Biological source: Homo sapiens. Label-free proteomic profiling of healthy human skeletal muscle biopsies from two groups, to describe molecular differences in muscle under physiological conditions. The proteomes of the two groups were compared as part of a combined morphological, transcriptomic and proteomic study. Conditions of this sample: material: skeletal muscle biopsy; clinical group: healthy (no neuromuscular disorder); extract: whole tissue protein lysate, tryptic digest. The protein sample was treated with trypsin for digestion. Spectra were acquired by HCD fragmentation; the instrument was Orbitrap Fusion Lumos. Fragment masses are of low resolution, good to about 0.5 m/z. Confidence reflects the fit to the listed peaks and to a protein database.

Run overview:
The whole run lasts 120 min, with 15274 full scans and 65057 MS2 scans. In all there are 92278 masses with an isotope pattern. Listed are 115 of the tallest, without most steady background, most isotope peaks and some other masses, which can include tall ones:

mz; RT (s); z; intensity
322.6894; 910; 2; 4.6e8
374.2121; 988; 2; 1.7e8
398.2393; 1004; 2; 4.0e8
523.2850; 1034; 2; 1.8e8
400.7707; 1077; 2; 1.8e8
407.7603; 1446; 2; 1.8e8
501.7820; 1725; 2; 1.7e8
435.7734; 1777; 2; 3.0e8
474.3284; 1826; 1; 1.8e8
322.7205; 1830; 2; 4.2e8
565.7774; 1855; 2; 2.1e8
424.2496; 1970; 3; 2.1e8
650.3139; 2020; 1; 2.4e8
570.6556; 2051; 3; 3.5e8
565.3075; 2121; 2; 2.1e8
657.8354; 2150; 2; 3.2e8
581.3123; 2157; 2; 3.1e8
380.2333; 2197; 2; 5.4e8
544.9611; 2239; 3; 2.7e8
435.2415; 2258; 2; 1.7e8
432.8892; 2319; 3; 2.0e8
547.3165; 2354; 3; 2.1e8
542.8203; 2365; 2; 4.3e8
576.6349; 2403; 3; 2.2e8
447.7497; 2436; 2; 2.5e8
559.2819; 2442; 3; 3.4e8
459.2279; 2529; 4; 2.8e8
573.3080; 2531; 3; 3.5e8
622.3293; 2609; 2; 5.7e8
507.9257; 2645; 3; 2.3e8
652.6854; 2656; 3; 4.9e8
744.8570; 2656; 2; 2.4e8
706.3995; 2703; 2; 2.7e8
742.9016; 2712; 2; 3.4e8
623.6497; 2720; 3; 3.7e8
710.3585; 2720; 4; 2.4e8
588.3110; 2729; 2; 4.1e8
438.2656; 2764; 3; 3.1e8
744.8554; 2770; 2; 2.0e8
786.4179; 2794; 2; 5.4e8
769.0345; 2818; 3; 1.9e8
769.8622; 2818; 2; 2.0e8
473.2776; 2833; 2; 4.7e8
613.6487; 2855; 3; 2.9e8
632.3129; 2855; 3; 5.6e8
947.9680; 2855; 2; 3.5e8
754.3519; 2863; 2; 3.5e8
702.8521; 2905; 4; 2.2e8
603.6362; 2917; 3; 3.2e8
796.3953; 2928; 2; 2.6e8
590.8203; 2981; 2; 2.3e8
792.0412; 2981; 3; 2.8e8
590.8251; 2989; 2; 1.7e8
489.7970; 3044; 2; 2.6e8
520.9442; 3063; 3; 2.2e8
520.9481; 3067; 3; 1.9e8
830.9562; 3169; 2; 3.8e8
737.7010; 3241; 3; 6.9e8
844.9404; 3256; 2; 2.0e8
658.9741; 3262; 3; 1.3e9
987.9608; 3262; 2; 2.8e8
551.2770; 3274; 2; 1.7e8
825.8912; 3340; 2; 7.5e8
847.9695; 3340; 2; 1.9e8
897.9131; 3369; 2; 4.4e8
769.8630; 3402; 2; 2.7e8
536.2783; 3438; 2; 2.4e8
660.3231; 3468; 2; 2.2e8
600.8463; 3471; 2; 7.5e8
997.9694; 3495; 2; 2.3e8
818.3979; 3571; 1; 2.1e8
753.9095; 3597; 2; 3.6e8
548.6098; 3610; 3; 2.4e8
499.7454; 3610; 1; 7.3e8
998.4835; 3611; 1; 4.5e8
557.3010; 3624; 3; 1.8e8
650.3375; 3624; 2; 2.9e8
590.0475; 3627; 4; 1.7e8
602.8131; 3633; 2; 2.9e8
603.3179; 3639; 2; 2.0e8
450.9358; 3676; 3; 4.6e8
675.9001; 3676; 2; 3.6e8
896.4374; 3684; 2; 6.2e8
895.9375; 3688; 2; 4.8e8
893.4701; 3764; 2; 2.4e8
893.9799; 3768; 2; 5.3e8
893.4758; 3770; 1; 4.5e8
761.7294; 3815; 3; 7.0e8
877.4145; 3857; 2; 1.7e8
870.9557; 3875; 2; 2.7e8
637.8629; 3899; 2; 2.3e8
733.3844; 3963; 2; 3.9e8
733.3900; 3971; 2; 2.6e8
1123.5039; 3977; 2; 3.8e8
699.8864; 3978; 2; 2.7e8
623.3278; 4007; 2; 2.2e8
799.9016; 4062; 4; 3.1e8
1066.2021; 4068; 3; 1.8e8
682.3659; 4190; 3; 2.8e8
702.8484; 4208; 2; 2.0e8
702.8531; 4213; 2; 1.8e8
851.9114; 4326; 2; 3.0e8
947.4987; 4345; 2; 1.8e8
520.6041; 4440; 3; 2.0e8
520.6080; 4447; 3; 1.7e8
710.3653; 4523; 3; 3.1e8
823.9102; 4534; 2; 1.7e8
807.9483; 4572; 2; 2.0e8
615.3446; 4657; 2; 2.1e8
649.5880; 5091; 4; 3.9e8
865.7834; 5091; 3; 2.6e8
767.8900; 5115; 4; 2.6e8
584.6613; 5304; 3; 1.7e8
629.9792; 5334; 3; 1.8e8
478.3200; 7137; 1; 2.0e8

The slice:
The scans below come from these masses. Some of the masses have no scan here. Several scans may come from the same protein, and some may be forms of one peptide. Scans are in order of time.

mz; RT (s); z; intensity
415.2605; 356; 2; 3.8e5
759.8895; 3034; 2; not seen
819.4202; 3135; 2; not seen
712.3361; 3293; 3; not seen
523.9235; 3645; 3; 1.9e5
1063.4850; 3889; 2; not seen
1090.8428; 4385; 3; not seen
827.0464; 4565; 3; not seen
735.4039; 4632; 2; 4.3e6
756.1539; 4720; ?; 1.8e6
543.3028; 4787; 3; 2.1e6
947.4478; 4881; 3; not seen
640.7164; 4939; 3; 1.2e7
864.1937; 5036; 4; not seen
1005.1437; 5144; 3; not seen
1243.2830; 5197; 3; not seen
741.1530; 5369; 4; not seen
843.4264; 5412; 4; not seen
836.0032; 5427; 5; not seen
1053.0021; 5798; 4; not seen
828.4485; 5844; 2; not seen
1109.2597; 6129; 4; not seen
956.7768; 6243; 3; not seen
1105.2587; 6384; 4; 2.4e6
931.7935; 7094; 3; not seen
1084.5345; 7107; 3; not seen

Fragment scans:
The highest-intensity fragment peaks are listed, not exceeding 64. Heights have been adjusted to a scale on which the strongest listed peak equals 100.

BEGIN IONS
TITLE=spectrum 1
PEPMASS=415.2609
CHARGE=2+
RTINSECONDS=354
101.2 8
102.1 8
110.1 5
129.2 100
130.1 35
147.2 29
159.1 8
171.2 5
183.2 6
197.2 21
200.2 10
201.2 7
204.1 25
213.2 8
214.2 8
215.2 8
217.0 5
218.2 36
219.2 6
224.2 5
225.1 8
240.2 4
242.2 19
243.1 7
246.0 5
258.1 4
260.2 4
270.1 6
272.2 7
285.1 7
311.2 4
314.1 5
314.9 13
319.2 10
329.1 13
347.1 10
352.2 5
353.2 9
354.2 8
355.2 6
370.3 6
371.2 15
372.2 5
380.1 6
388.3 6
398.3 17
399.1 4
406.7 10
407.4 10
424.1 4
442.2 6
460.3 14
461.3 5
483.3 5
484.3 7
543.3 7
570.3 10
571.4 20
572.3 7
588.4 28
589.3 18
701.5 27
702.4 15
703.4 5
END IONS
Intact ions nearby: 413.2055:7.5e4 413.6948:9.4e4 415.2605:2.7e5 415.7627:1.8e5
Peak labels: 147.2 [y1+ +K] | 260.2 [y2+ +L] | 460.3 [y4+ +AE] | 588.4 [y5+ +Q] | 701.5 [y6+ +L] | 242.2 [b2+ +KL] | 370.3 [b3+ +Q] | 570.3 [b5+ +AE] | 129.2 [y1-H2O+] | 371.2 [y3-H2O+] | 442.2 [y4-H2O+] | 571.4 [y5-NH3+] | 224.2 [b2-H2O+] | 225.1 [b2-NH3+] | 352.2 [b3-H2O+] | 353.2 [b3-NH3+] | 101.2 [a1+] | 214.2 [a2+] | 461.3 [y4+ iso1] | 572.3 [y5-NH3+ iso1] | 702.4 [y6+ iso1]
Call: KLQAELK (65%); else QLELKAK (15%)
The fragments do not clearly separate these candidates.

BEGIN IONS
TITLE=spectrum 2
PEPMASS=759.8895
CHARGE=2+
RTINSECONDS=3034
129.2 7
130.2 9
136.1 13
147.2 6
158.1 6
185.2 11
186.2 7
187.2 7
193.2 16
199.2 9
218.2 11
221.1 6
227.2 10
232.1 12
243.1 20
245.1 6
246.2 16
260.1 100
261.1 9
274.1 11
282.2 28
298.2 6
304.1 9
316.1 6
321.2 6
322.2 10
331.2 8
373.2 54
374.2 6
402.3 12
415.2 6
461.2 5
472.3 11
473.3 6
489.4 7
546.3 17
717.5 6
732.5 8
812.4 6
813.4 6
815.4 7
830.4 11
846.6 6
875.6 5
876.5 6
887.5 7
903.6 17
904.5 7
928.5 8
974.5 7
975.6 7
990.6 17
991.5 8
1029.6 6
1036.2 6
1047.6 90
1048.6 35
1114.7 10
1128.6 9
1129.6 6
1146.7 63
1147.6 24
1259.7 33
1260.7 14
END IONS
Peak labels: 147.2 [y1+ +K] | 218.2 [y2+ +A] | 331.2 [y3+ +I] | 402.3 [y4+ +A] | 489.4 [y5+ +S] | 546.3 [y6+ +G] | 732.5 [y7+ +W] | 846.6 [y8+ +N] | 903.6 [y9+ +G] | 990.6 [y10+ +S] | 1047.6 [y11+ +G] | 1146.7 [y12+ +V] | 1259.7 [y13+ +I] | 260.1 [b2+ +VC[+57.0215]] | 373.2 [b3+ +I] | 472.3 [b4+ +V] | 129.2 [y1-H2O+] | 130.2 [y1-NH3+] | 1029.6 [y11-H2O+] | 1128.6 [y12-H2O+] | 243.1 [b2-NH3+] | 232.1 [a2+] | 374.2 [b3+ iso1] | 904.5 [y9+ iso1] | 991.5 [y10+ iso1] | 1048.6 [y11+ iso1] | 1147.6 [y12+ iso1] | 1260.7 [y13+ iso1]
Call: VC[+57.0215]IVGSGNWGSAIAK (99%)

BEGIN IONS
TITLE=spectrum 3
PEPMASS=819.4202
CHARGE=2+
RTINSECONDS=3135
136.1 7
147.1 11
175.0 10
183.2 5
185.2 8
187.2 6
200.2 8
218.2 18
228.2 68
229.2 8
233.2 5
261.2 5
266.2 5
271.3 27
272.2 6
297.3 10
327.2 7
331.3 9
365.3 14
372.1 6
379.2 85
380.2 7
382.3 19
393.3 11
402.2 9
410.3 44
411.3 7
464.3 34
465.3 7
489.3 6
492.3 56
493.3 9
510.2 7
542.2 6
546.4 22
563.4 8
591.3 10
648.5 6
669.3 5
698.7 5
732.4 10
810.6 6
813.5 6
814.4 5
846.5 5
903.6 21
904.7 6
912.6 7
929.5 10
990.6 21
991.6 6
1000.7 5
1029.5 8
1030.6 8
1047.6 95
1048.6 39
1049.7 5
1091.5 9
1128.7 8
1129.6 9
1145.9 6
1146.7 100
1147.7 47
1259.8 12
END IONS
Compared with scan 2, this peptide measures about 119.06 Da heavier. Shared peaks include scan 2's y6+, y7+, y8+, y9+, y10+, y11+, y12+ and y13+. Moved by the same mass: that scan's b2+ to 379.2 (b3+ here), b3+ to 492.3 (b4+ here), b4+ to 591.3 (b5+ here).
Peak labels: 147.1 [y1+ +K] | 218.2 [y2+ +A] | 331.3 [y3+ +I] | 402.2 [y4+ +A] | 489.3 [y5+ +S] | 546.4 [y6+ +G] | 732.4 [y7+ +W] | 846.5 [y8+ +N] | 903.6 [y9+ +G] | 990.6 [y10+ +S] | 1047.6 [y11+ +G] | 1146.7 [y12+ +V] | 1259.8 [y13+ +I] | 228.2 [b2+ +KV] | 379.2 [b3+ +C[+47.9847]] | 492.3 [b4+ +I] | 591.3 [b5+ +V] | 648.5 [b6+ +G] | 1029.5 [y11-H2O+] | 1128.7 [y12-H2O+] | 1129.6 [y12-NH3+] | 464.3 [a4+] | 563.4 [a5+] | 200.2 [y2-H2O+ or a2+] | 810.6 [precursor-H2O++] | 380.2 [b3+ iso1] | 493.3 [b4+ iso1] | 904.7 [y9+ iso1] | 991.6 [y10+ iso1] | 1048.6 [y11+ iso1] | 1147.7 [y12+ iso1]
Call: KVC[+47.9847]IVGSGNWGSAIAK (85%)

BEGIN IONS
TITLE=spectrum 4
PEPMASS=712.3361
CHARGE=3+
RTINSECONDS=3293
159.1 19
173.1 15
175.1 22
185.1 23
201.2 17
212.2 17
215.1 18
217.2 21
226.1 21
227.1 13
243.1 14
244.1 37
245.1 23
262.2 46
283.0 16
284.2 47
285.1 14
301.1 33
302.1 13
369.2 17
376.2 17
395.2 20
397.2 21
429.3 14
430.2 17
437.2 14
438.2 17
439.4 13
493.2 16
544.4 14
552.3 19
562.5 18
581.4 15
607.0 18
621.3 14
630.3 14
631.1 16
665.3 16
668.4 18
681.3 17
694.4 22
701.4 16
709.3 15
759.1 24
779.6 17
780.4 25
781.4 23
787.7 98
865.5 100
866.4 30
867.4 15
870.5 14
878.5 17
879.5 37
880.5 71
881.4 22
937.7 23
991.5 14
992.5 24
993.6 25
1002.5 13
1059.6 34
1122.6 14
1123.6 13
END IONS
Peak labels: 175.1 [y1+ +R] | 493.2 [y4+ +TGC[+57.0215]] | 621.3 [y6+ +GA] | 865.5 [y8+ +PF] | 1002.5 [y9+ +H] | 1059.6 [y10+ +G] | 630.3 [y12++ +SL] | 759.1 [y15++ +GSL] | 787.7 [y16++ +G] | 880.5 [y17++ +W] | 937.7 [y18++ +N] | 262.2 [b2+ +FN] | 376.2 [b3+ +N] | 562.5 [b4+ +W] | 244.1 [b2-H2O+] | 544.4 [b4-H2O+] | 159.1 [imm(W)] | 866.4 [y8+ iso1]
Call: FNNWGGSLSLGHPFGATGC[+57.0215]R (99%)

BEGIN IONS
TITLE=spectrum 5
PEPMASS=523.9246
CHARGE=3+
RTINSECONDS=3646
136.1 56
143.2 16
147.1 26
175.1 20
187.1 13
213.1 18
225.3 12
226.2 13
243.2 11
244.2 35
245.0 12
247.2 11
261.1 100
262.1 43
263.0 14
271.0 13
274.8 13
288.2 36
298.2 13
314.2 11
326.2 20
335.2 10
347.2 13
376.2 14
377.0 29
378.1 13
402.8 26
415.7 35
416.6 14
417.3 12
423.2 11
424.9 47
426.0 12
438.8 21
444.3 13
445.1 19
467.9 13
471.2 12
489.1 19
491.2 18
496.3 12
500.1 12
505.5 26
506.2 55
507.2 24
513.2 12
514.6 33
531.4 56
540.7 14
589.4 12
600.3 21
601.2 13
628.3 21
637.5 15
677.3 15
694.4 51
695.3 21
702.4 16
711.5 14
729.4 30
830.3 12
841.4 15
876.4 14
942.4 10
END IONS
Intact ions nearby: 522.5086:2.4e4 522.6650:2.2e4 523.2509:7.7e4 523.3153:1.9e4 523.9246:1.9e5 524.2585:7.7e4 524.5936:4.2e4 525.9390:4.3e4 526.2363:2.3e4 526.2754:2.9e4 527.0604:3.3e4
Peak labels: 175.1 [y1+ +R] | 288.2 [y2+ +L] | 417.3 [y3+ +E] | 531.4 [y4+ +N] | 694.4 [y5+ +Y] | 841.4 [y6+ +F] | 491.2 [b3+ +[+27.9949]-IWY] | 628.3 [b4+ +H] | 729.4 [b5+ +T] | 876.4 [b6+ +F] | 438.8 [b6++] | 136.1 [imm(Y)] | 695.3 [y5+ iso1]
Call: [+27.9949]-IWYHTFYNELR (85%)

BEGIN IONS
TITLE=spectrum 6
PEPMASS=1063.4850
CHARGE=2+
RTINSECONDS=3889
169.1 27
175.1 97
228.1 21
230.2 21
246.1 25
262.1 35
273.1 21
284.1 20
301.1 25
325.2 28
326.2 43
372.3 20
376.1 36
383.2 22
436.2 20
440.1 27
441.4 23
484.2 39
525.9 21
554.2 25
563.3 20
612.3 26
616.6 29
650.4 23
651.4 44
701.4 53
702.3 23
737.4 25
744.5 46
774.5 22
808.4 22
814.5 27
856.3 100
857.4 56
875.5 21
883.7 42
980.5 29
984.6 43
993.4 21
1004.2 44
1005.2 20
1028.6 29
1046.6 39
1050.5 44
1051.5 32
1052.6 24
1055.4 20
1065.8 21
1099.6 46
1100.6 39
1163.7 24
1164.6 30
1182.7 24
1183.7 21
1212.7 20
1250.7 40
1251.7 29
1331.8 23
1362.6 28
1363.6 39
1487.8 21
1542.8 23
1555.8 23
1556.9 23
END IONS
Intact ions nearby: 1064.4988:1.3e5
Against scan 4, the neutral mass is about 9.03 Da lighter. The peaks in common include that scan's b2+, b3+ and y1+. Shifted by that mass: that scan's y4+ to 484.2, y6+ to 612.3, y8+ to 856.3, y9+ to 993.4, y10+ to 1050.5.
Peak labels: 175.1 [y1+ +R] | 326.2 [y2+ +C[+47.9847]] | 383.2 [y3+ +G] | 484.2 [y4+ +T] | 612.3 [y6+ +GA] | 856.3 [y8+ +PF] | 993.4 [y9+ +H] | 1050.5 [y10+ +G] | 525.9 [y10++] | 1163.7 [y11+ +L] | 1250.7 [y12+ +S] | 1363.6 [y13+ +L] | 262.1 [b2+ +FN] | 376.1 [b3+ +N] | 857.4 [y8+ iso1] | 1051.5 [y10+ iso1] | 1251.7 [y12+ iso1]
Call: FNNWGGSLSLGHPFGATGC[+47.9847]R (90%)

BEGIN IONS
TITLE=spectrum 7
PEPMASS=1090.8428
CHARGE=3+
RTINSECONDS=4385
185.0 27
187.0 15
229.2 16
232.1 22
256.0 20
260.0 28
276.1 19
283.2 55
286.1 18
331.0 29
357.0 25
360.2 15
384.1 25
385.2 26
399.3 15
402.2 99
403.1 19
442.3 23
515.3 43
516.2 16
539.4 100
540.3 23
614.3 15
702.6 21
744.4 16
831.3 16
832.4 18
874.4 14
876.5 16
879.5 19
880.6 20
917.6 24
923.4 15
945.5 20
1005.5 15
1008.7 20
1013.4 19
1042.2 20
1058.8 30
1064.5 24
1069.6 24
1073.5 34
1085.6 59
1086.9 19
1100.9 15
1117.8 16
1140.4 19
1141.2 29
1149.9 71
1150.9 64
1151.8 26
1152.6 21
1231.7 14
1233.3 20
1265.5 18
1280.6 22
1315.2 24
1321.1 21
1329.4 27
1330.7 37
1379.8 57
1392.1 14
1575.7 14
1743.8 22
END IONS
Peak labels: 442.3 [y4+] | 539.4 [y5+ +P] | 702.6 [y6+ +Y] | 917.6 [y8+ +SQ] | 1064.5 [y9+ +F] | 1280.6 [y11+ +ES] | 1379.8 [y12+ +V] | 1008.7 [y15++ +PMC[+305.0682]] | 1100.9 [y17++ +GK] | 1149.9 [y18++ +P] | 1329.4 [y21++ +EMV] | 260.0 [b3+ +SGD] | 331.0 [b4+ +A] | 402.2 [b5+ +A] | 515.3 [b6+ +I] | 614.3 [b7+ +V] | 874.4 [b9+ +EM] | 384.1 [b5-H2O+] | 945.5 [a10+] | 232.1 [y2+ or a3+] | 403.1 [b5+ iso1] | 516.2 [b6+ iso1] | 540.3 [y5+ iso1]
Call: SGDAAIVEMVPGKPMC[+305.0682]VESFSQYPPLGR (85%)

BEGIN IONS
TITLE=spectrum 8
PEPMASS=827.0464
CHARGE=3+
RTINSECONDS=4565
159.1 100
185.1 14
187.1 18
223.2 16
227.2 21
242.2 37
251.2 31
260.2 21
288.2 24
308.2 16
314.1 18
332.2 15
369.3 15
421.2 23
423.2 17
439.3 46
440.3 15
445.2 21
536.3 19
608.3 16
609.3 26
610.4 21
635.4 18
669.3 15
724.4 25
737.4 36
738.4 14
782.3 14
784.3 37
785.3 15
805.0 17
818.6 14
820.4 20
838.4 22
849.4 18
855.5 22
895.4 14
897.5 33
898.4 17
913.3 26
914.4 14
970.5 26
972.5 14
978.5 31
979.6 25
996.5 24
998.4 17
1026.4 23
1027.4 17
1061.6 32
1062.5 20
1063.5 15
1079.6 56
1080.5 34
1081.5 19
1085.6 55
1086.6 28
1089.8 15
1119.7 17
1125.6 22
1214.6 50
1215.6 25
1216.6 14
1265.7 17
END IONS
Peak labels: 439.3 [y4+] | 609.3 [y6+ +GI] | 724.4 [y7+ +D] | 855.5 [y8+ +M] | 970.5 [y9+ +D] | 1085.6 [y10+ +D] | 1214.6 [y11+ +E] | 608.3 [y11++] | 897.5 [y15++] | 1119.7 [y19++] | 242.2 [b2+ +LK] | 849.4 [b7+] | 978.5 [b8+ +E] | 1079.6 [b9+ +T] | 1265.7 [b10+ +W] | 1089.8 [b18++] | 421.2 [y4-H2O+] | 669.3 [b6-NH3+] | 1061.6 [b9-H2O+] | 159.1 [imm(W)] | 440.3 [y4+ iso1] | 1080.5 [b9+ iso1] | 1086.6 [y10+ iso1] | 1215.6 [y11+ iso1]
Call: LKPESMYETWEDDMDGIHIVA (99%)

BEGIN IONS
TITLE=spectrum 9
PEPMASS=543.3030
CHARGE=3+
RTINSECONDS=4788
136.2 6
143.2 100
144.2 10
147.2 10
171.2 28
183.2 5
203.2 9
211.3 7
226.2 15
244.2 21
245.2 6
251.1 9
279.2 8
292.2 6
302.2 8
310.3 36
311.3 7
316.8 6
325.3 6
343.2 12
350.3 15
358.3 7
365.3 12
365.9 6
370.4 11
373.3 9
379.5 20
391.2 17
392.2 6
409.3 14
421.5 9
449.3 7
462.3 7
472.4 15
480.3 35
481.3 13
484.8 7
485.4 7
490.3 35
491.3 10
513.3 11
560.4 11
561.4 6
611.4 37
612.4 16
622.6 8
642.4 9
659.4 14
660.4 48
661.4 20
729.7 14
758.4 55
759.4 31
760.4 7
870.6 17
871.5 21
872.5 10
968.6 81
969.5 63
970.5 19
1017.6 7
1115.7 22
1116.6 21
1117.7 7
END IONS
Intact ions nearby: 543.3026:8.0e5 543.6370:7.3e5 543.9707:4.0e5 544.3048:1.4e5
Peak labels: 147.2 [y1+ +K] | 310.3 [y2+ +Y] | 409.3 [y3+ +V] | 480.3 [y4+ +A] | 611.4 [y5+ +M] | 758.4 [y6+ +F] | 871.5 [y7+ +L] | 968.6 [y8+ +P] | 484.8 [y8++] | 1115.7 [y9+ +F] | 622.6 [y10++ +K] | 729.7 [y12++ +VD] | 171.2 [b2+ +GL] | 513.3 [b5+ +VDK] | 660.4 [b6+ +F] | 379.5 [b7++ +P] | 870.6 [b8+ +L] | 1017.6 [b9+ +F] | 292.2 [y2-H2O+] | 391.2 [y3-H2O+] | 462.3 [y4-H2O+] | 642.4 [b6-H2O+] | 370.4 [b7-H2O++] | 143.2 [a2+] | 136.2 [imm(Y)] | 481.3 [y4+ iso1] | 612.4 [y5+ iso1] | 661.4 [b6+ iso1] | 759.4 [y6+ iso1] | 872.5 [y7+ iso1] | 969.5 [y8+ iso1]
Call: GLVDKFPLFMAVYK (99%)

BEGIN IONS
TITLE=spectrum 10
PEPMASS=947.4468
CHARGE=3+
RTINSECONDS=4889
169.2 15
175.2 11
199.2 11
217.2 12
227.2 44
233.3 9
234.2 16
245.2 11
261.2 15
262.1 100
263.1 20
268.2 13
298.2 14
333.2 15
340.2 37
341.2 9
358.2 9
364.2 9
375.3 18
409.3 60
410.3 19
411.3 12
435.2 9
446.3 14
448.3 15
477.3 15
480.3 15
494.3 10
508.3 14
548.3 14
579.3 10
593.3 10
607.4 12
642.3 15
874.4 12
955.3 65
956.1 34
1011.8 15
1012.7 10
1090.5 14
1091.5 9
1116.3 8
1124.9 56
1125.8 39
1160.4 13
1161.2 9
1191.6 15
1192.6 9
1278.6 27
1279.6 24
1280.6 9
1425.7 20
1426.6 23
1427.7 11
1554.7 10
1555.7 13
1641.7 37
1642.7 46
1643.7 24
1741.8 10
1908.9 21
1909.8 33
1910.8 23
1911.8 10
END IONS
Peak labels: 175.2 [y1+ +R] | 448.3 [y4+ +SAD] | 642.3 [y6+ +GH] | 874.4 [y8+ +TM] | 1090.5 [y10+ +SE] | 1191.6 [y11+ +T] | 1278.6 [y12+ +S] | 1425.7 [y13+ +F] | 1554.7 [y14+ +E] | 1641.7 [y15+ +S] | 548.3 [y15+++] | 1908.9 [y18+ +PAV] | 955.3 [y18++] | 1011.8 [y19++ +L] | 1124.9 [y21++ +PE] | 1160.4 [y22++ +A] | 262.1 [b2+ +FN] | 409.3 [b3+ +F] | 593.3 [b5+ +LA] | 245.2 [b2-NH3+] | 234.2 [a2+] | 494.3 [a4+] | 410.3 [b3+ iso1] | 1091.5 [y10+ iso1] | 1192.6 [y11+ iso1] | 1279.6 [y12+ iso1] | 1426.6 [y13+ iso1] | 1642.7 [y15+ iso1]
Call: FNFLAPELPAVSEFSTSETMGHSADR (99%)

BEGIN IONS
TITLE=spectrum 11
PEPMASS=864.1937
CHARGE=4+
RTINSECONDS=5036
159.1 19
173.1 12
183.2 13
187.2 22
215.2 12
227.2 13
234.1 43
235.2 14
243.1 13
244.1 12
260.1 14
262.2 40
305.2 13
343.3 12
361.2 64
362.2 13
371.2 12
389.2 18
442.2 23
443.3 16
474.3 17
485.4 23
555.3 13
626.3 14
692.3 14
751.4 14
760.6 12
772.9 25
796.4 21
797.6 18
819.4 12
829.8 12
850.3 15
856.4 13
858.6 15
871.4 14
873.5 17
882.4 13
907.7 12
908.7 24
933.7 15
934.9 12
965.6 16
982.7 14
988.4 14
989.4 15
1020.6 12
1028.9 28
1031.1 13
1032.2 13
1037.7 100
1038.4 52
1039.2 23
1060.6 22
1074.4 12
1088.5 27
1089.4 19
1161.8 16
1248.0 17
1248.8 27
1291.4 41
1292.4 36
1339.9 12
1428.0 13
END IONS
Peak labels: 234.1 [y2+ +SK] | 305.2 [y3+ +A] | 442.2 [y4+ +H] | 555.3 [y5+ +I] | 626.3 [y6+ +A] | 796.4 [y8+ +GL] | 982.7 [y9+ +W] | 1037.7 [y19++] | 692.3 [y19+++] | 1161.8 [y21++ +FT] | 1291.4 [y24++ +SGD] | 1032.2 [y29+++] | 262.2 [b2+ +NF] | 361.2 [b3+ +V] | 474.3 [b4+ +L] | 873.5 [b8+] | 989.4 [y18++ or a10+] | 159.1 [imm(W)] | 362.2 [b3+ iso1]
Call: NFVLQGTLSGDFTPITQGHTDELWGLAIHASK (99%)

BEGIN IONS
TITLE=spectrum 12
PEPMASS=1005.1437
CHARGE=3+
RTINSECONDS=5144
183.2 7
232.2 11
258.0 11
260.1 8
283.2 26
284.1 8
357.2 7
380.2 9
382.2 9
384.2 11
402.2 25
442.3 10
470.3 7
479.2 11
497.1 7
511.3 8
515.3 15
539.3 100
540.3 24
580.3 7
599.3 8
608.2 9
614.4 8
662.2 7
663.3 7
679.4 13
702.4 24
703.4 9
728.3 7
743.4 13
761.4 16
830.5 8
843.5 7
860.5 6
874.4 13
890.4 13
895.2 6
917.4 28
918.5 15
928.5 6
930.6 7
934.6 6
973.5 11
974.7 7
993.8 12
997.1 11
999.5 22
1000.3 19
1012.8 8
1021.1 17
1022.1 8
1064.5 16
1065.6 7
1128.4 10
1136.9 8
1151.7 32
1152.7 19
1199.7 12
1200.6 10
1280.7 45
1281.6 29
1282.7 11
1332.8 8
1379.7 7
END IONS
Compared with scan 7, this peptide measures about 257.10 Da lighter. Recurring here: that scan's b9+, y4+, y5+, y6+, y8+, y9+, y11+ and y12+. Shifted by that mass, divided by the ion's charge: that scan's y18++ to 1021.1.
Peak labels: 232.2 [y2+ +GR] | 442.3 [y4+ +PL] | 539.3 [y5+ +P] | 702.4 [y6+ +Y] | 830.5 [y7+ +Q] | 917.4 [y8+ +S] | 1064.5 [y9+ +F] | 1151.7 [y10+ +S] | 1280.7 [y11+ +E] | 1379.7 [y12+ +V] | 1021.1 [y18++] | 895.2 [y24+++] | 260.1 [b3+ +SGD] | 402.2 [b5+ +AA] | 515.3 [b6+ +I] | 614.4 [b7+ +V] | 743.4 [b8+ +E] | 874.4 [b9+ +M] | 973.5 [b10+ +V] | 384.2 [b5-H2O+] | 497.1 [b6-H2O+] | 540.3 [y5+ iso1] | 703.4 [y6+ iso1] | 918.5 [y8+ iso1] | 974.7 [b10+ iso1] | 1065.6 [y9+ iso1] | 1152.7 [y10+ iso1] | 1281.6 [y11+ iso1]
Call: SGDAAIVEMVPGKPMC[+47.9847]VESFSQYPPLGR (75%)

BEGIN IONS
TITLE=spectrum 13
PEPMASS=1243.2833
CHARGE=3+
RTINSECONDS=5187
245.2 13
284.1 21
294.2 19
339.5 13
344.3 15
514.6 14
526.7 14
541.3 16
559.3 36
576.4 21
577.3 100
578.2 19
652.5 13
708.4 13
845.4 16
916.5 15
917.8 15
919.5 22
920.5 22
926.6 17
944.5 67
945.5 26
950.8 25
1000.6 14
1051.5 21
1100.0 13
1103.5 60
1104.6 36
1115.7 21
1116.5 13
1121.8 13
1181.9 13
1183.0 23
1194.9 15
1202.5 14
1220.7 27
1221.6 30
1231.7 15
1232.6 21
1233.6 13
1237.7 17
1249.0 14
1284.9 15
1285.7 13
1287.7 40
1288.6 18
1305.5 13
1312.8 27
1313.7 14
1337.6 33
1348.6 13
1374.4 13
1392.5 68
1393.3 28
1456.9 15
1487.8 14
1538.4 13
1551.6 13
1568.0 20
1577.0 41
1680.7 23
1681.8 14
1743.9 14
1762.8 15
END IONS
Peak labels: 294.2 [y2+ +FK] | 577.3 [y4+ +PW] | 708.4 [y5+ +M] | 919.5 [y7+ +PN] | 1103.5 [y9+ +PS] | 1232.6 [y10+ +E] | 1762.8 [y15+] | 950.8 [y16++ +H] | 1115.7 [y19++ +SGW] | 1220.7 [y21++ +PI] | 1392.5 [y24++ +PFV] | 576.4 [b5+] | 845.4 [b8+ +PAT] | 944.5 [b9+ +V] | 1287.7 [b12+ +PFV] | 1312.8 [b24++] | 926.6 [b9-H2O+] | 916.5 [a9+] | 559.3 [y4-H2O+ or b5-NH3+] | 1183.0 [b22-NH3++ or b22-H2O++] | 578.2 [y4+ iso1] | 945.5 [b9+ iso1] | 1104.6 [y9+ iso1] | 1233.6 [y10+ iso1] | 1288.6 [b12+ iso1]
Call: KIGYNPATVPFVPISGWHGDNMLEPSPNMPWFK at M+1 (75%); else KIGYNPATVPFVPISGWHGDN[+0.9840]MLEPSPNMPWFK (5%)
A deamidated peptide is hard to tell from a heavier isotope of the unmodified one.

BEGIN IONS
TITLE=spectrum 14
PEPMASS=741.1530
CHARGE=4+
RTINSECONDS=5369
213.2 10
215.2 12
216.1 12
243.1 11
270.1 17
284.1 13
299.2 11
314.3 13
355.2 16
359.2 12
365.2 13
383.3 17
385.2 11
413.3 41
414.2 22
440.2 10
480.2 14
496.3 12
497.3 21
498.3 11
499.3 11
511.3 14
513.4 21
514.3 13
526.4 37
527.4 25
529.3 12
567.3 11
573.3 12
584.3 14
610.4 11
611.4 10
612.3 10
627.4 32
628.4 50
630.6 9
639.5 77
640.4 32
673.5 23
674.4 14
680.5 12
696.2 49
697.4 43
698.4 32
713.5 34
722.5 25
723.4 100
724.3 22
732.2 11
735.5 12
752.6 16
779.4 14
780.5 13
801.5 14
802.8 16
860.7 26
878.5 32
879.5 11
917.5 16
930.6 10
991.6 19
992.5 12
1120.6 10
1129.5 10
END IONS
Peak labels: 385.2 [y3+ +PLR] | 513.4 [y4+ +K] | 628.4 [y5+ +D] | 639.5 [y11++] | 696.2 [y12++ +L] | 752.6 [y13++ +I] | 802.8 [y14++ +T] | 860.7 [y15++ +D] | 917.5 [y16++ +L] | 1129.5 [b12+] | 270.1 [y2-H2O+] | 610.4 [y5-H2O+] | 284.1 [b3-H2O+] | 355.2 [b4-H2O+] | 499.3 [b6-H2O+]
Call: EGN[+0.9840]ASGVSLLEALDTILPPTRPTDKPLR (30%)

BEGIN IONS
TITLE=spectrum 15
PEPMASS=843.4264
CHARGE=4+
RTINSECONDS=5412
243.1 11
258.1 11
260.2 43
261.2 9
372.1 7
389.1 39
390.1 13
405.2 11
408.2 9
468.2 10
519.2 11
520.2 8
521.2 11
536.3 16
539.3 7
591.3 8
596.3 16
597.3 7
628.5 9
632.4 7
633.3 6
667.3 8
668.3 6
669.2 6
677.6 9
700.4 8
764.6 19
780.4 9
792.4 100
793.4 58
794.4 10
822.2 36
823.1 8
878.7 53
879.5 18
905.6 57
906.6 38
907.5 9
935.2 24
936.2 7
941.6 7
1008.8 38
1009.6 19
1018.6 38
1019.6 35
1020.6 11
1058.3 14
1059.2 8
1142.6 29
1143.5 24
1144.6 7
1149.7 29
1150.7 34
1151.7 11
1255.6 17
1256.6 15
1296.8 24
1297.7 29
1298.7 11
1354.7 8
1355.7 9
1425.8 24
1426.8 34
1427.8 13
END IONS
Peak labels: -
Call: unassigned

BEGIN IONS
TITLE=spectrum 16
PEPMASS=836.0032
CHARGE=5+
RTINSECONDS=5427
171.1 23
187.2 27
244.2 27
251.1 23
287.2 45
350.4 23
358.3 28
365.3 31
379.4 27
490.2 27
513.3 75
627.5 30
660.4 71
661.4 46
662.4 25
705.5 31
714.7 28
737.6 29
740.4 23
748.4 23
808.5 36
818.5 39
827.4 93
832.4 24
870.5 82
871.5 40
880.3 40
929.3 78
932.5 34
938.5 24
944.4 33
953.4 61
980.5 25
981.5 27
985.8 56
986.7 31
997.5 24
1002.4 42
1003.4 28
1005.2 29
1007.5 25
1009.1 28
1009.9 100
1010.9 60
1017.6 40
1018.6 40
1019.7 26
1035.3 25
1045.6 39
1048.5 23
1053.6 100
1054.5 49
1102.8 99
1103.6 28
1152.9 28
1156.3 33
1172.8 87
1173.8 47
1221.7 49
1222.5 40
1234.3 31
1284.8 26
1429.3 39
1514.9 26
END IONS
Compared with scan 9, the neutral mass is about 2548.09 Da heavier. Shared peaks include scan 9's b2+, b6+, b7++, b8+ and b9+.
Peak labels: 287.2 [y2+ +HM] | 513.3 [y4+ +PE] | 1514.9 [y26++] | 171.1 [b2+ +GL] | 660.4 [b6+] | 379.4 [b7++ +P] | 870.5 [b8+ +L] | 1017.6 [b9+ +F] | 740.4 [b7-NH3+] | 1234.3 [b22-H2O++ or y21++] | 832.4 [precursor-H2O^5] | 871.5 [b8+ iso1]
Call: GLVDKFPLFMAVYKVCYEGQPVGEFIHCLQNHPEHM (90%)

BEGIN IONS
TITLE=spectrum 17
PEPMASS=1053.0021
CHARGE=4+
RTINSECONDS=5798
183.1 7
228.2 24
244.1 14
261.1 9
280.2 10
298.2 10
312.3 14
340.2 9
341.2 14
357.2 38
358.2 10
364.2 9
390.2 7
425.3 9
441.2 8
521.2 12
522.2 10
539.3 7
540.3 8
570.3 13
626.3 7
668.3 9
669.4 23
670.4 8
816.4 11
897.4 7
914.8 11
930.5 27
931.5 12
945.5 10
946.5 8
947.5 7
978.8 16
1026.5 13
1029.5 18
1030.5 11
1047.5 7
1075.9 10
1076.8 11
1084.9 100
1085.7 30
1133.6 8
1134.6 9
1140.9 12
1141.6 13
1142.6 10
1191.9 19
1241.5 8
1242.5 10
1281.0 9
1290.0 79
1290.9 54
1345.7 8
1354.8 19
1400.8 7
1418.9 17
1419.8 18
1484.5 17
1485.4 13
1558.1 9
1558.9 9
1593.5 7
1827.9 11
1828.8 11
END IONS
Peak labels: 312.3 [y2+ +HR] | 441.2 [y3+ +E] | 570.3 [y4+ +E] | 669.4 [y5+ +V] | 816.4 [y6+ +F] | 930.5 [y7+ +N] | 1029.5 [y8+ +V] | 1142.6 [y9+ +I] | 1400.8 [y11+ +EE] | 978.8 [y16++] | 1084.9 [y18++ +PD] | 1290.0 [y22++] | 1418.9 [y24++ +EE] | 1484.5 [y25++ +M] | 1558.1 [y26++ +F] | 1593.5 [y27++ +A] | 228.2 [b2+ +LN] | 357.2 [b3+ +E] | 1242.5 [b10+] | 340.2 [b3-NH3+] | 1191.9 [y20++ or b20++] | 1241.5 [y21++ or y31-H2O+++] | 1827.9 [y15+ or b15+] | 358.2 [b3+ iso1] | 670.4 [y5+ iso1] | 931.5 [y7+ iso1] | 1030.5 [y8+ iso1]
Call: LNEIDFYEAFMEEPVTIPDKPNSEEEIVNFVEEHR (99%)

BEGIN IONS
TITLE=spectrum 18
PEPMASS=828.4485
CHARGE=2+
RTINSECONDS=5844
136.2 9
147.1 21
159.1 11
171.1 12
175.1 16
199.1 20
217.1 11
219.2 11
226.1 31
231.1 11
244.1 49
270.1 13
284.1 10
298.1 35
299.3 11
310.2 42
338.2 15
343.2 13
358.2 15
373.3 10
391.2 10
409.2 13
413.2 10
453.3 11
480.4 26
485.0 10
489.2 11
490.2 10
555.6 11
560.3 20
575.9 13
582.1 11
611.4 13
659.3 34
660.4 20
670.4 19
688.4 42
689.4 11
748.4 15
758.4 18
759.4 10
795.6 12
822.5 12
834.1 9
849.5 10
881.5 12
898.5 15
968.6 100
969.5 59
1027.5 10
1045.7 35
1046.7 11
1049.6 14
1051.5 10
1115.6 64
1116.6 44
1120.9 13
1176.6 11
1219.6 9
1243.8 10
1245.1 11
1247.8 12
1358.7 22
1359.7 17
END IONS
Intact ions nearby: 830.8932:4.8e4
Against scan 9, this peptide measures about 28.00 Da heavier. Shared peaks include that scan's y2+, y3+, y4+, y5+, y6+, y8+, y8++ and y9+. Moved by the same mass: that scan's b2+ to 199.1, b6+ to 688.4, b8+ to 898.5, b9+ to 1045.7.
Peak labels: 147.1 [y1+ +K] | 310.2 [y2+ +Y] | 409.2 [y3+ +V] | 480.4 [y4+ +A] | 611.4 [y5+ +M] | 758.4 [y6+ +F] | 968.6 [y8+ +PL] | 485.0 [y8++] | 1115.6 [y9+ +F] | 1243.8 [y10+ +K] | 1358.7 [y11+ +D] | 199.1 [b2+ +[+27.9949]-GL] | 298.1 [b3+ +V] | 413.2 [b4+ +D] | 688.4 [b6+ +KF] | 898.5 [b8+ +PL] | 1045.7 [b9+ +F] | 1176.6 [b10+ +M] | 391.2 [y3-H2O+] | 670.4 [b6-H2O+] | 881.5 [b8-NH3+] | 171.1 [a2+] | 270.1 [a3+] | 136.2 [imm(Y)] | 689.4 [b6+ iso1] | 759.4 [y6+ iso1] | 969.5 [y8+ iso1] | 1046.7 [b9+ iso1] | 1116.6 [y9+ iso1] | 1359.7 [y11+ iso1]
Call: [+27.9949]-GLVDKFPLFMAVYK (85%)

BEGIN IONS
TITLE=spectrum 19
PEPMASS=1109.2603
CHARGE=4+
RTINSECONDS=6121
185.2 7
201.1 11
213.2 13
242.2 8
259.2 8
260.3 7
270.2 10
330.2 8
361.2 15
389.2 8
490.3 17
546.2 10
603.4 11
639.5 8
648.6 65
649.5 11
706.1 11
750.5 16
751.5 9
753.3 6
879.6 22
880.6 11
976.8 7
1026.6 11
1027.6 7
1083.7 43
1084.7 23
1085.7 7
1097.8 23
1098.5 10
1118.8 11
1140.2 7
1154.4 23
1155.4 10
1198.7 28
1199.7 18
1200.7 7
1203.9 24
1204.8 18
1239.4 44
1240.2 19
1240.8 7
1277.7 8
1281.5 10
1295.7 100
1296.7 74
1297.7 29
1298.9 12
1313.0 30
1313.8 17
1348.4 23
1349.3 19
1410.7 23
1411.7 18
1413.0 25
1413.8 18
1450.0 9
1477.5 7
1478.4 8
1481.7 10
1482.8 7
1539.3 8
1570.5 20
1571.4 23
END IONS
Peak labels: 361.2 [y3+ +TLK] | 490.3 [y4+ +E] | 603.4 [y5+ +L] | 750.5 [y6+ +F] | 879.6 [y7+ +E] | 1026.6 [y8+ +F] | 1083.7 [y9+ +G] | 1198.7 [y10+ +D] | 1295.7 [y11+ +P] | 648.6 [y11++] | 1481.7 [y13+ +AD] | 242.2 [b2+ +LK] | 1281.5 [b10+] | 1097.8 [b18++] | 1154.4 [b19++ +I] | 1203.9 [b20++ +V] | 1239.4 [b21++ +A] | 1313.0 [b22++ +F] | 1348.4 [b23++ +A] | 1413.0 [b24++ +E] | 1477.5 [b25++ +E] | 1570.5 [b27++ +AD] | 1277.7 [y11-H2O+] | 706.1 [b11++ or y12++] | 1410.7 [y12+ or b11+] | 751.5 [y6+ iso1] | 880.6 [y7+ iso1] | 1027.6 [y8+ iso1] | 1084.7 [y9+ iso1] | 1199.7 [y10+ iso1] | 1296.7 [y11+ iso1] | 1482.8 [y13+ iso1]
Call: LKPESM[+15.9949]YETWEDDMDGIHIVAFAEEADPDGFEFLETLK (85%); else LKPESMYETWEDDM[+15.9949]DGIHIVAFAEEADPDGFEFLETLK (15%)
The site of the modification is ambiguous.

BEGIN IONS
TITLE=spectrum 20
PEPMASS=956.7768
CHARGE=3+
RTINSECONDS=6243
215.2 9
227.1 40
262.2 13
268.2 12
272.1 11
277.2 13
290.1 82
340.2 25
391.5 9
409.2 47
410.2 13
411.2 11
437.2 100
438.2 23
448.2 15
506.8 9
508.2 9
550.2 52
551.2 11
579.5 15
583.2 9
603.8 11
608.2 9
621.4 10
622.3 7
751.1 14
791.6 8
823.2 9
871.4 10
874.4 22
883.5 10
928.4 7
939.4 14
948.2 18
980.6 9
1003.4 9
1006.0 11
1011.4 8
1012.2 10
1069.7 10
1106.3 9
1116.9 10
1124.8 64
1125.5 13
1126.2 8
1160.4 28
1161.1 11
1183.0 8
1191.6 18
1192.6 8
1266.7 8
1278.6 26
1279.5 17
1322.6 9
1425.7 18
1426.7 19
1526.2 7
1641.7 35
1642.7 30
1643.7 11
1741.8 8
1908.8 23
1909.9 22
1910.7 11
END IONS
Peak labels: 448.2 [y4+] | 874.4 [y8+] | 1003.4 [y9+ +E] | 1191.6 [y11+ +TS] | 1278.6 [y12+ +S] | 1641.7 [y15+ +SEF] | 871.4 [y16++ +V] | 1908.8 [y18+ +PA] | 1011.4 [y19++ +L] | 1124.8 [y21++ +PE] | 1160.4 [y22++ +A] | 437.2 [b3+ +[+27.9949]-FNF] | 550.2 [b4+ +L] | 621.4 [b5+ +A] | 1426.7 [b13-NH3+] | 262.2 [a2+] | 409.2 [a3+] | 272.1 [b2-H2O+ or y2-H2O+] | 290.1 [y2+ or b2+] | 1425.7 [y13+ or b13-H2O+] | 438.2 [b3+ iso1] | 551.2 [b4+ iso1] | 1192.6 [y11+ iso1] | 1279.5 [y12+ iso1] | 1642.7 [y15+ iso1] | 1909.9 [y18+ iso1]
Call: [+27.9949]-FNFLAPELPAVSEFSTSETMGHSADR (50%)

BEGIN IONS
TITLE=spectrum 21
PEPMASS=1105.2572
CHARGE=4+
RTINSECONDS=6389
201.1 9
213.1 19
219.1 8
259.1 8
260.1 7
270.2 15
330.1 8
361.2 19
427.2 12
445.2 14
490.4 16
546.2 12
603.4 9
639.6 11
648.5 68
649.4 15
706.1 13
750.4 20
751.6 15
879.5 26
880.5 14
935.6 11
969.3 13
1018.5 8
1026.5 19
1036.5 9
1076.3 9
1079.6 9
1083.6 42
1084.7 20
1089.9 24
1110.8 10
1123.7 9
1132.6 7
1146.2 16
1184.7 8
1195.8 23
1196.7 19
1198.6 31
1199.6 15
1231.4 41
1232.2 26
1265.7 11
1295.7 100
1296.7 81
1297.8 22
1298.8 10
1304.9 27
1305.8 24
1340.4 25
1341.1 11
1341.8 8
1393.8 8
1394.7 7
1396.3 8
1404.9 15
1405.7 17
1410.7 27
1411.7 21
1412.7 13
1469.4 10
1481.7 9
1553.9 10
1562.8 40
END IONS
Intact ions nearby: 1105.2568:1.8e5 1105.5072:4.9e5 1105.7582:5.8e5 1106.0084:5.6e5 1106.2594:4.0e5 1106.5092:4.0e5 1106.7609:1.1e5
Relative to scan 19, the neutral mass is about 16.01 Da lighter. Shared peaks include scan 19's y6+, y7+, y8+, y9+, y10+, y11+, y11++ and y13+. Moved by the same mass, divided by the ion's charge: that scan's b19++ to 1146.2, b20++ to 1195.8, b21++ to 1231.4, b23++ to 1340.4, b24++ to 1404.9.
Peak labels: 361.2 [y3+ +TLK] | 490.4 [y4+ +E] | 603.4 [y5+ +L] | 750.4 [y6+ +F] | 879.5 [y7+ +E] | 1026.5 [y8+ +F] | 1083.6 [y9+ +G] | 1198.6 [y10+ +D] | 1295.7 [y11+ +P] | 648.5 [y11++] | 1410.7 [y12+ +D] | 706.1 [y12++] | 1481.7 [y13+ +A] | 1079.6 [b9+] | 1394.7 [b11+ +WE] | 1146.2 [b19++] | 1195.8 [b20++ +V] | 1231.4 [b21++ +A] | 1340.4 [b23++ +FA] | 1404.9 [b24++ +E] | 1469.4 [b25++ +E] | 1393.8 [y12-NH3+] | 1265.7 [b10+ or y23-H2O++] | 880.5 [y7+ iso1] | 1084.7 [y9+ iso1] | 1199.6 [y10+ iso1] | 1296.7 [y11+ iso1] | 1411.7 [y12+ iso1]
Call: LKPESMYETWEDDMDGIHIVAFAEEADPDGFEFLETLK (99%)

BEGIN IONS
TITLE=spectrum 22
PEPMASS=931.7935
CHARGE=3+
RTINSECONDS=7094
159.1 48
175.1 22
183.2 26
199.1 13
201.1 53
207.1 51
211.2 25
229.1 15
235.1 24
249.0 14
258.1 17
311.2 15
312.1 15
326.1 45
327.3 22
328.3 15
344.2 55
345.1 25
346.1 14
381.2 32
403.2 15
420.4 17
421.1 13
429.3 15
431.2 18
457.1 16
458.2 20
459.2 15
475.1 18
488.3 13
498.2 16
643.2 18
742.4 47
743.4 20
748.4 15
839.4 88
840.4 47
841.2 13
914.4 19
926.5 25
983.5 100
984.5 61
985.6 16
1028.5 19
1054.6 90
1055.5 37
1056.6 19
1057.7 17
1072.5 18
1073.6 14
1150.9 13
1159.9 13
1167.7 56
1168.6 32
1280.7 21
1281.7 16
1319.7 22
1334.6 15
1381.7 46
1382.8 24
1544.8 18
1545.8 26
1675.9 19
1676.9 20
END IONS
Peak labels: 175.1 [y1+ +R] | 498.2 [y3+ +WH] | 742.4 [y5+ +PF] | 839.4 [y6+ +P] | 420.4 [y6++] | 926.5 [y7+ +S] | 983.5 [y8+ +G] | 1054.6 [y9+ +A] | 1167.7 [y10+ +L] | 1280.7 [y11+ +L] | 1381.7 [y12+ +T] | 1544.8 [y13+ +Y] | 1675.9 [y14+ +M] | 229.1 [b2+ +EV] | 344.2 [b3+ +D] | 475.1 [b4+ +M] | 211.2 [b2-H2O+] | 326.1 [b3-H2O+] | 457.1 [b4-H2O+] | 643.2 [b5-H2O+] | 201.1 [a2+] | 748.4 [b6+ or b13-H2O++] | 159.1 [imm(W)] | 743.4 [y5+ iso1] | 840.4 [y6+ iso1] | 984.5 [y8+ iso1] | 1055.5 [y9+ iso1] | 1168.6 [y10+ iso1] | 1281.7 [y11+ iso1] | 1382.8 [y12+ iso1] | 1676.9 [y14+ iso1]
Call: EVDMWSTGVIMYTLLAGSPPFWHR (99%)

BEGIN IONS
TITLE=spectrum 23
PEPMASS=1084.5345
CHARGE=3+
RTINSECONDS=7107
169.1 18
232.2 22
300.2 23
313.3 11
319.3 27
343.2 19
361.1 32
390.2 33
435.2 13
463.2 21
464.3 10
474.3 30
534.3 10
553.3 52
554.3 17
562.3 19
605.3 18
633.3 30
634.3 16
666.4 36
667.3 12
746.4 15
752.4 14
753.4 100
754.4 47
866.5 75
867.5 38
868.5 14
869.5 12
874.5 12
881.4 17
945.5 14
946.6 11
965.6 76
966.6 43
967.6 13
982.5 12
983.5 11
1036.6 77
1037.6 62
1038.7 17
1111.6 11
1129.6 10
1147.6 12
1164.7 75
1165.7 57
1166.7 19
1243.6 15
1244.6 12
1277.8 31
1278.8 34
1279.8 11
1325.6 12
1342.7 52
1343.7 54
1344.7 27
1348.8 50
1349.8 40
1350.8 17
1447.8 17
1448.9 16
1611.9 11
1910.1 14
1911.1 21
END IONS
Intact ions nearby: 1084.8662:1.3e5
Peak labels: 232.2 [y2+ +GR] | 319.3 [y3+ +S] | 390.2 [y4+ +A] | 553.3 [y5+ +Y] | 666.4 [y6+ +L] | 753.4 [y7+ +S] | 866.5 [y8+ +L] | 965.6 [y9+ +V] | 1036.6 [y10+ +A] | 1164.7 [y11+ +Q] | 1277.8 [y12+ +I] | 1348.8 [y13+ +A] | 1447.8 [y14+ +V] | 1910.1 [y18+] | 361.1 [b3+ +MTQ] | 474.3 [b4+ +I] | 605.3 [b5+ +M] | 752.4 [b6+ +F] | 881.4 [b7+ +E] | 1342.7 [b11+] | 1147.6 [y11-NH3+] | 343.2 [b3-H2O+] | 1325.6 [b11-NH3+] | 554.3 [y5+ iso1] | 667.3 [y6+ iso1] | 754.4 [y7+ iso1] | 867.5 [y8+ iso1] | 966.6 [y9+ iso1] | 1037.6 [y10+ iso1] | 1165.7 [y11+ iso1] | 1343.7 [b11+ iso1] | 1349.8 [y13+ iso1] | 1448.9 [y14+ iso1]
Call: MTQIMFEAFNT[+27.9949]PAMYVAIQAVLSLYASGR (85%)

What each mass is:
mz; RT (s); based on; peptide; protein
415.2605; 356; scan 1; KLQAELK (uncertain); -
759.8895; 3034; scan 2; VC[+57.0215]IVGSGNWGSAIAK; GPD1
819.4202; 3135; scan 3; KVC[+47.9847]IVGSGNWGSAIAK; GPD1
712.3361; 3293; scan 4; FNNWGGSLSLGHPFGATGC[+57.0215]R; HADHB
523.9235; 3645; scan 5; [+27.9949]-IWYHTFYNELR; ACTBL2
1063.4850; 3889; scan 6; FNNWGGSLSLGHPFGATGC[+47.9847]R; HADHB
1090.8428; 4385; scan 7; SGDAAIVEMVPGKPMC[+305.0682]VESFSQYPPLGR; EEF1A2
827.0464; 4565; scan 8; LKPESMYETWEDDMDGIHIVA; CASQ1
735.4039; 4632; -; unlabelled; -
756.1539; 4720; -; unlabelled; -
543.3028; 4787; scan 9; GLVDKFPLFMAVYK; GPD1
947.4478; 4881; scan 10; FNFLAPELPAVSEFSTSETMGHSADR; HADHB
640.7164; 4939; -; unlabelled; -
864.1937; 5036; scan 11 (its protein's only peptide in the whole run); NFVLQGTLSGDFTPITQGHTDELWGLAIHASK; EML1 (rests on one peptide)
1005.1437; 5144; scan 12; SGDAAIVEMVPGKPMC[+47.9847]VESFSQYPPLGR (uncertain); EEF1A2, if the peptide is right
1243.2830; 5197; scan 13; KIGYNPATVPFVPISGWHGDNMLEPSPNMPWFK at M+1 (uncertain); EEF1A2, if the peptide is right
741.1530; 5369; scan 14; EGN[+0.9840]ASGVSLLEALDTILPPTRPTDKPLR (only a guess); EEF1A2, if the peptide is right
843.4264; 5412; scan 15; unlabelled; -
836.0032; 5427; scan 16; GLVDKFPLFMAVYKVCYEGQPVGEFIHCLQNHPEHM; GPD1
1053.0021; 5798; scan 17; LNEIDFYEAFMEEPVTIPDKPNSEEEIVNFVEEHR; CASQ1
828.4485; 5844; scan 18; [+27.9949]-GLVDKFPLFMAVYK; GPD1
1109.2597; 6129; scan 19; LKPESM[+15.9949]YETWEDDMDGIHIVAFAEEADPDGFEFLETLK (site uncertain); CASQ1
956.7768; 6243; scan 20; [+27.9949]-FNFLAPELPAVSEFSTSETMGHSADR (only a guess); HADHB, if the peptide is right
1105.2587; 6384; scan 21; LKPESMYETWEDDMDGIHIVAFAEEADPDGFEFLETLK; CASQ1
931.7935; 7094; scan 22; EVDMWSTGVIMYTLLAGSPPFWHR; PHKG1
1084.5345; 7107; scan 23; MTQIMFEAFNT[+27.9949]PAMYVAIQAVLSLYASGR; ACTBL2

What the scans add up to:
- Scans 2, 3, 9, 16 and 18: 4 peptides of Glycerol-3-phosphate dehydrogenase [NAD(+)], cytoplasmic (GPD1, P21695). These scans cover residues 5-20 and 314-349 of its 349 residues.
- Scans 4, 6 and 10: 2 peptides of Trifunctional enzyme subunit beta, mitochondrial (HADHB, P55084). These scans cover residues 204-229 and 417-436 of its 474 residues. Scan 20 may belong here too.
- Scans 5 and 23: 2 peptides of Beta-actin-like protein 2 (ACTBL2, Q562R1). These scans cover residues 86-96 and 120-148 of its 376 residues.
- Scans 8, 17, 19 and 21: 3 peptides of Calsequestrin-1 (CASQ1, P31415). These scans cover residues 226-260 and 267-304 of its 396 residues.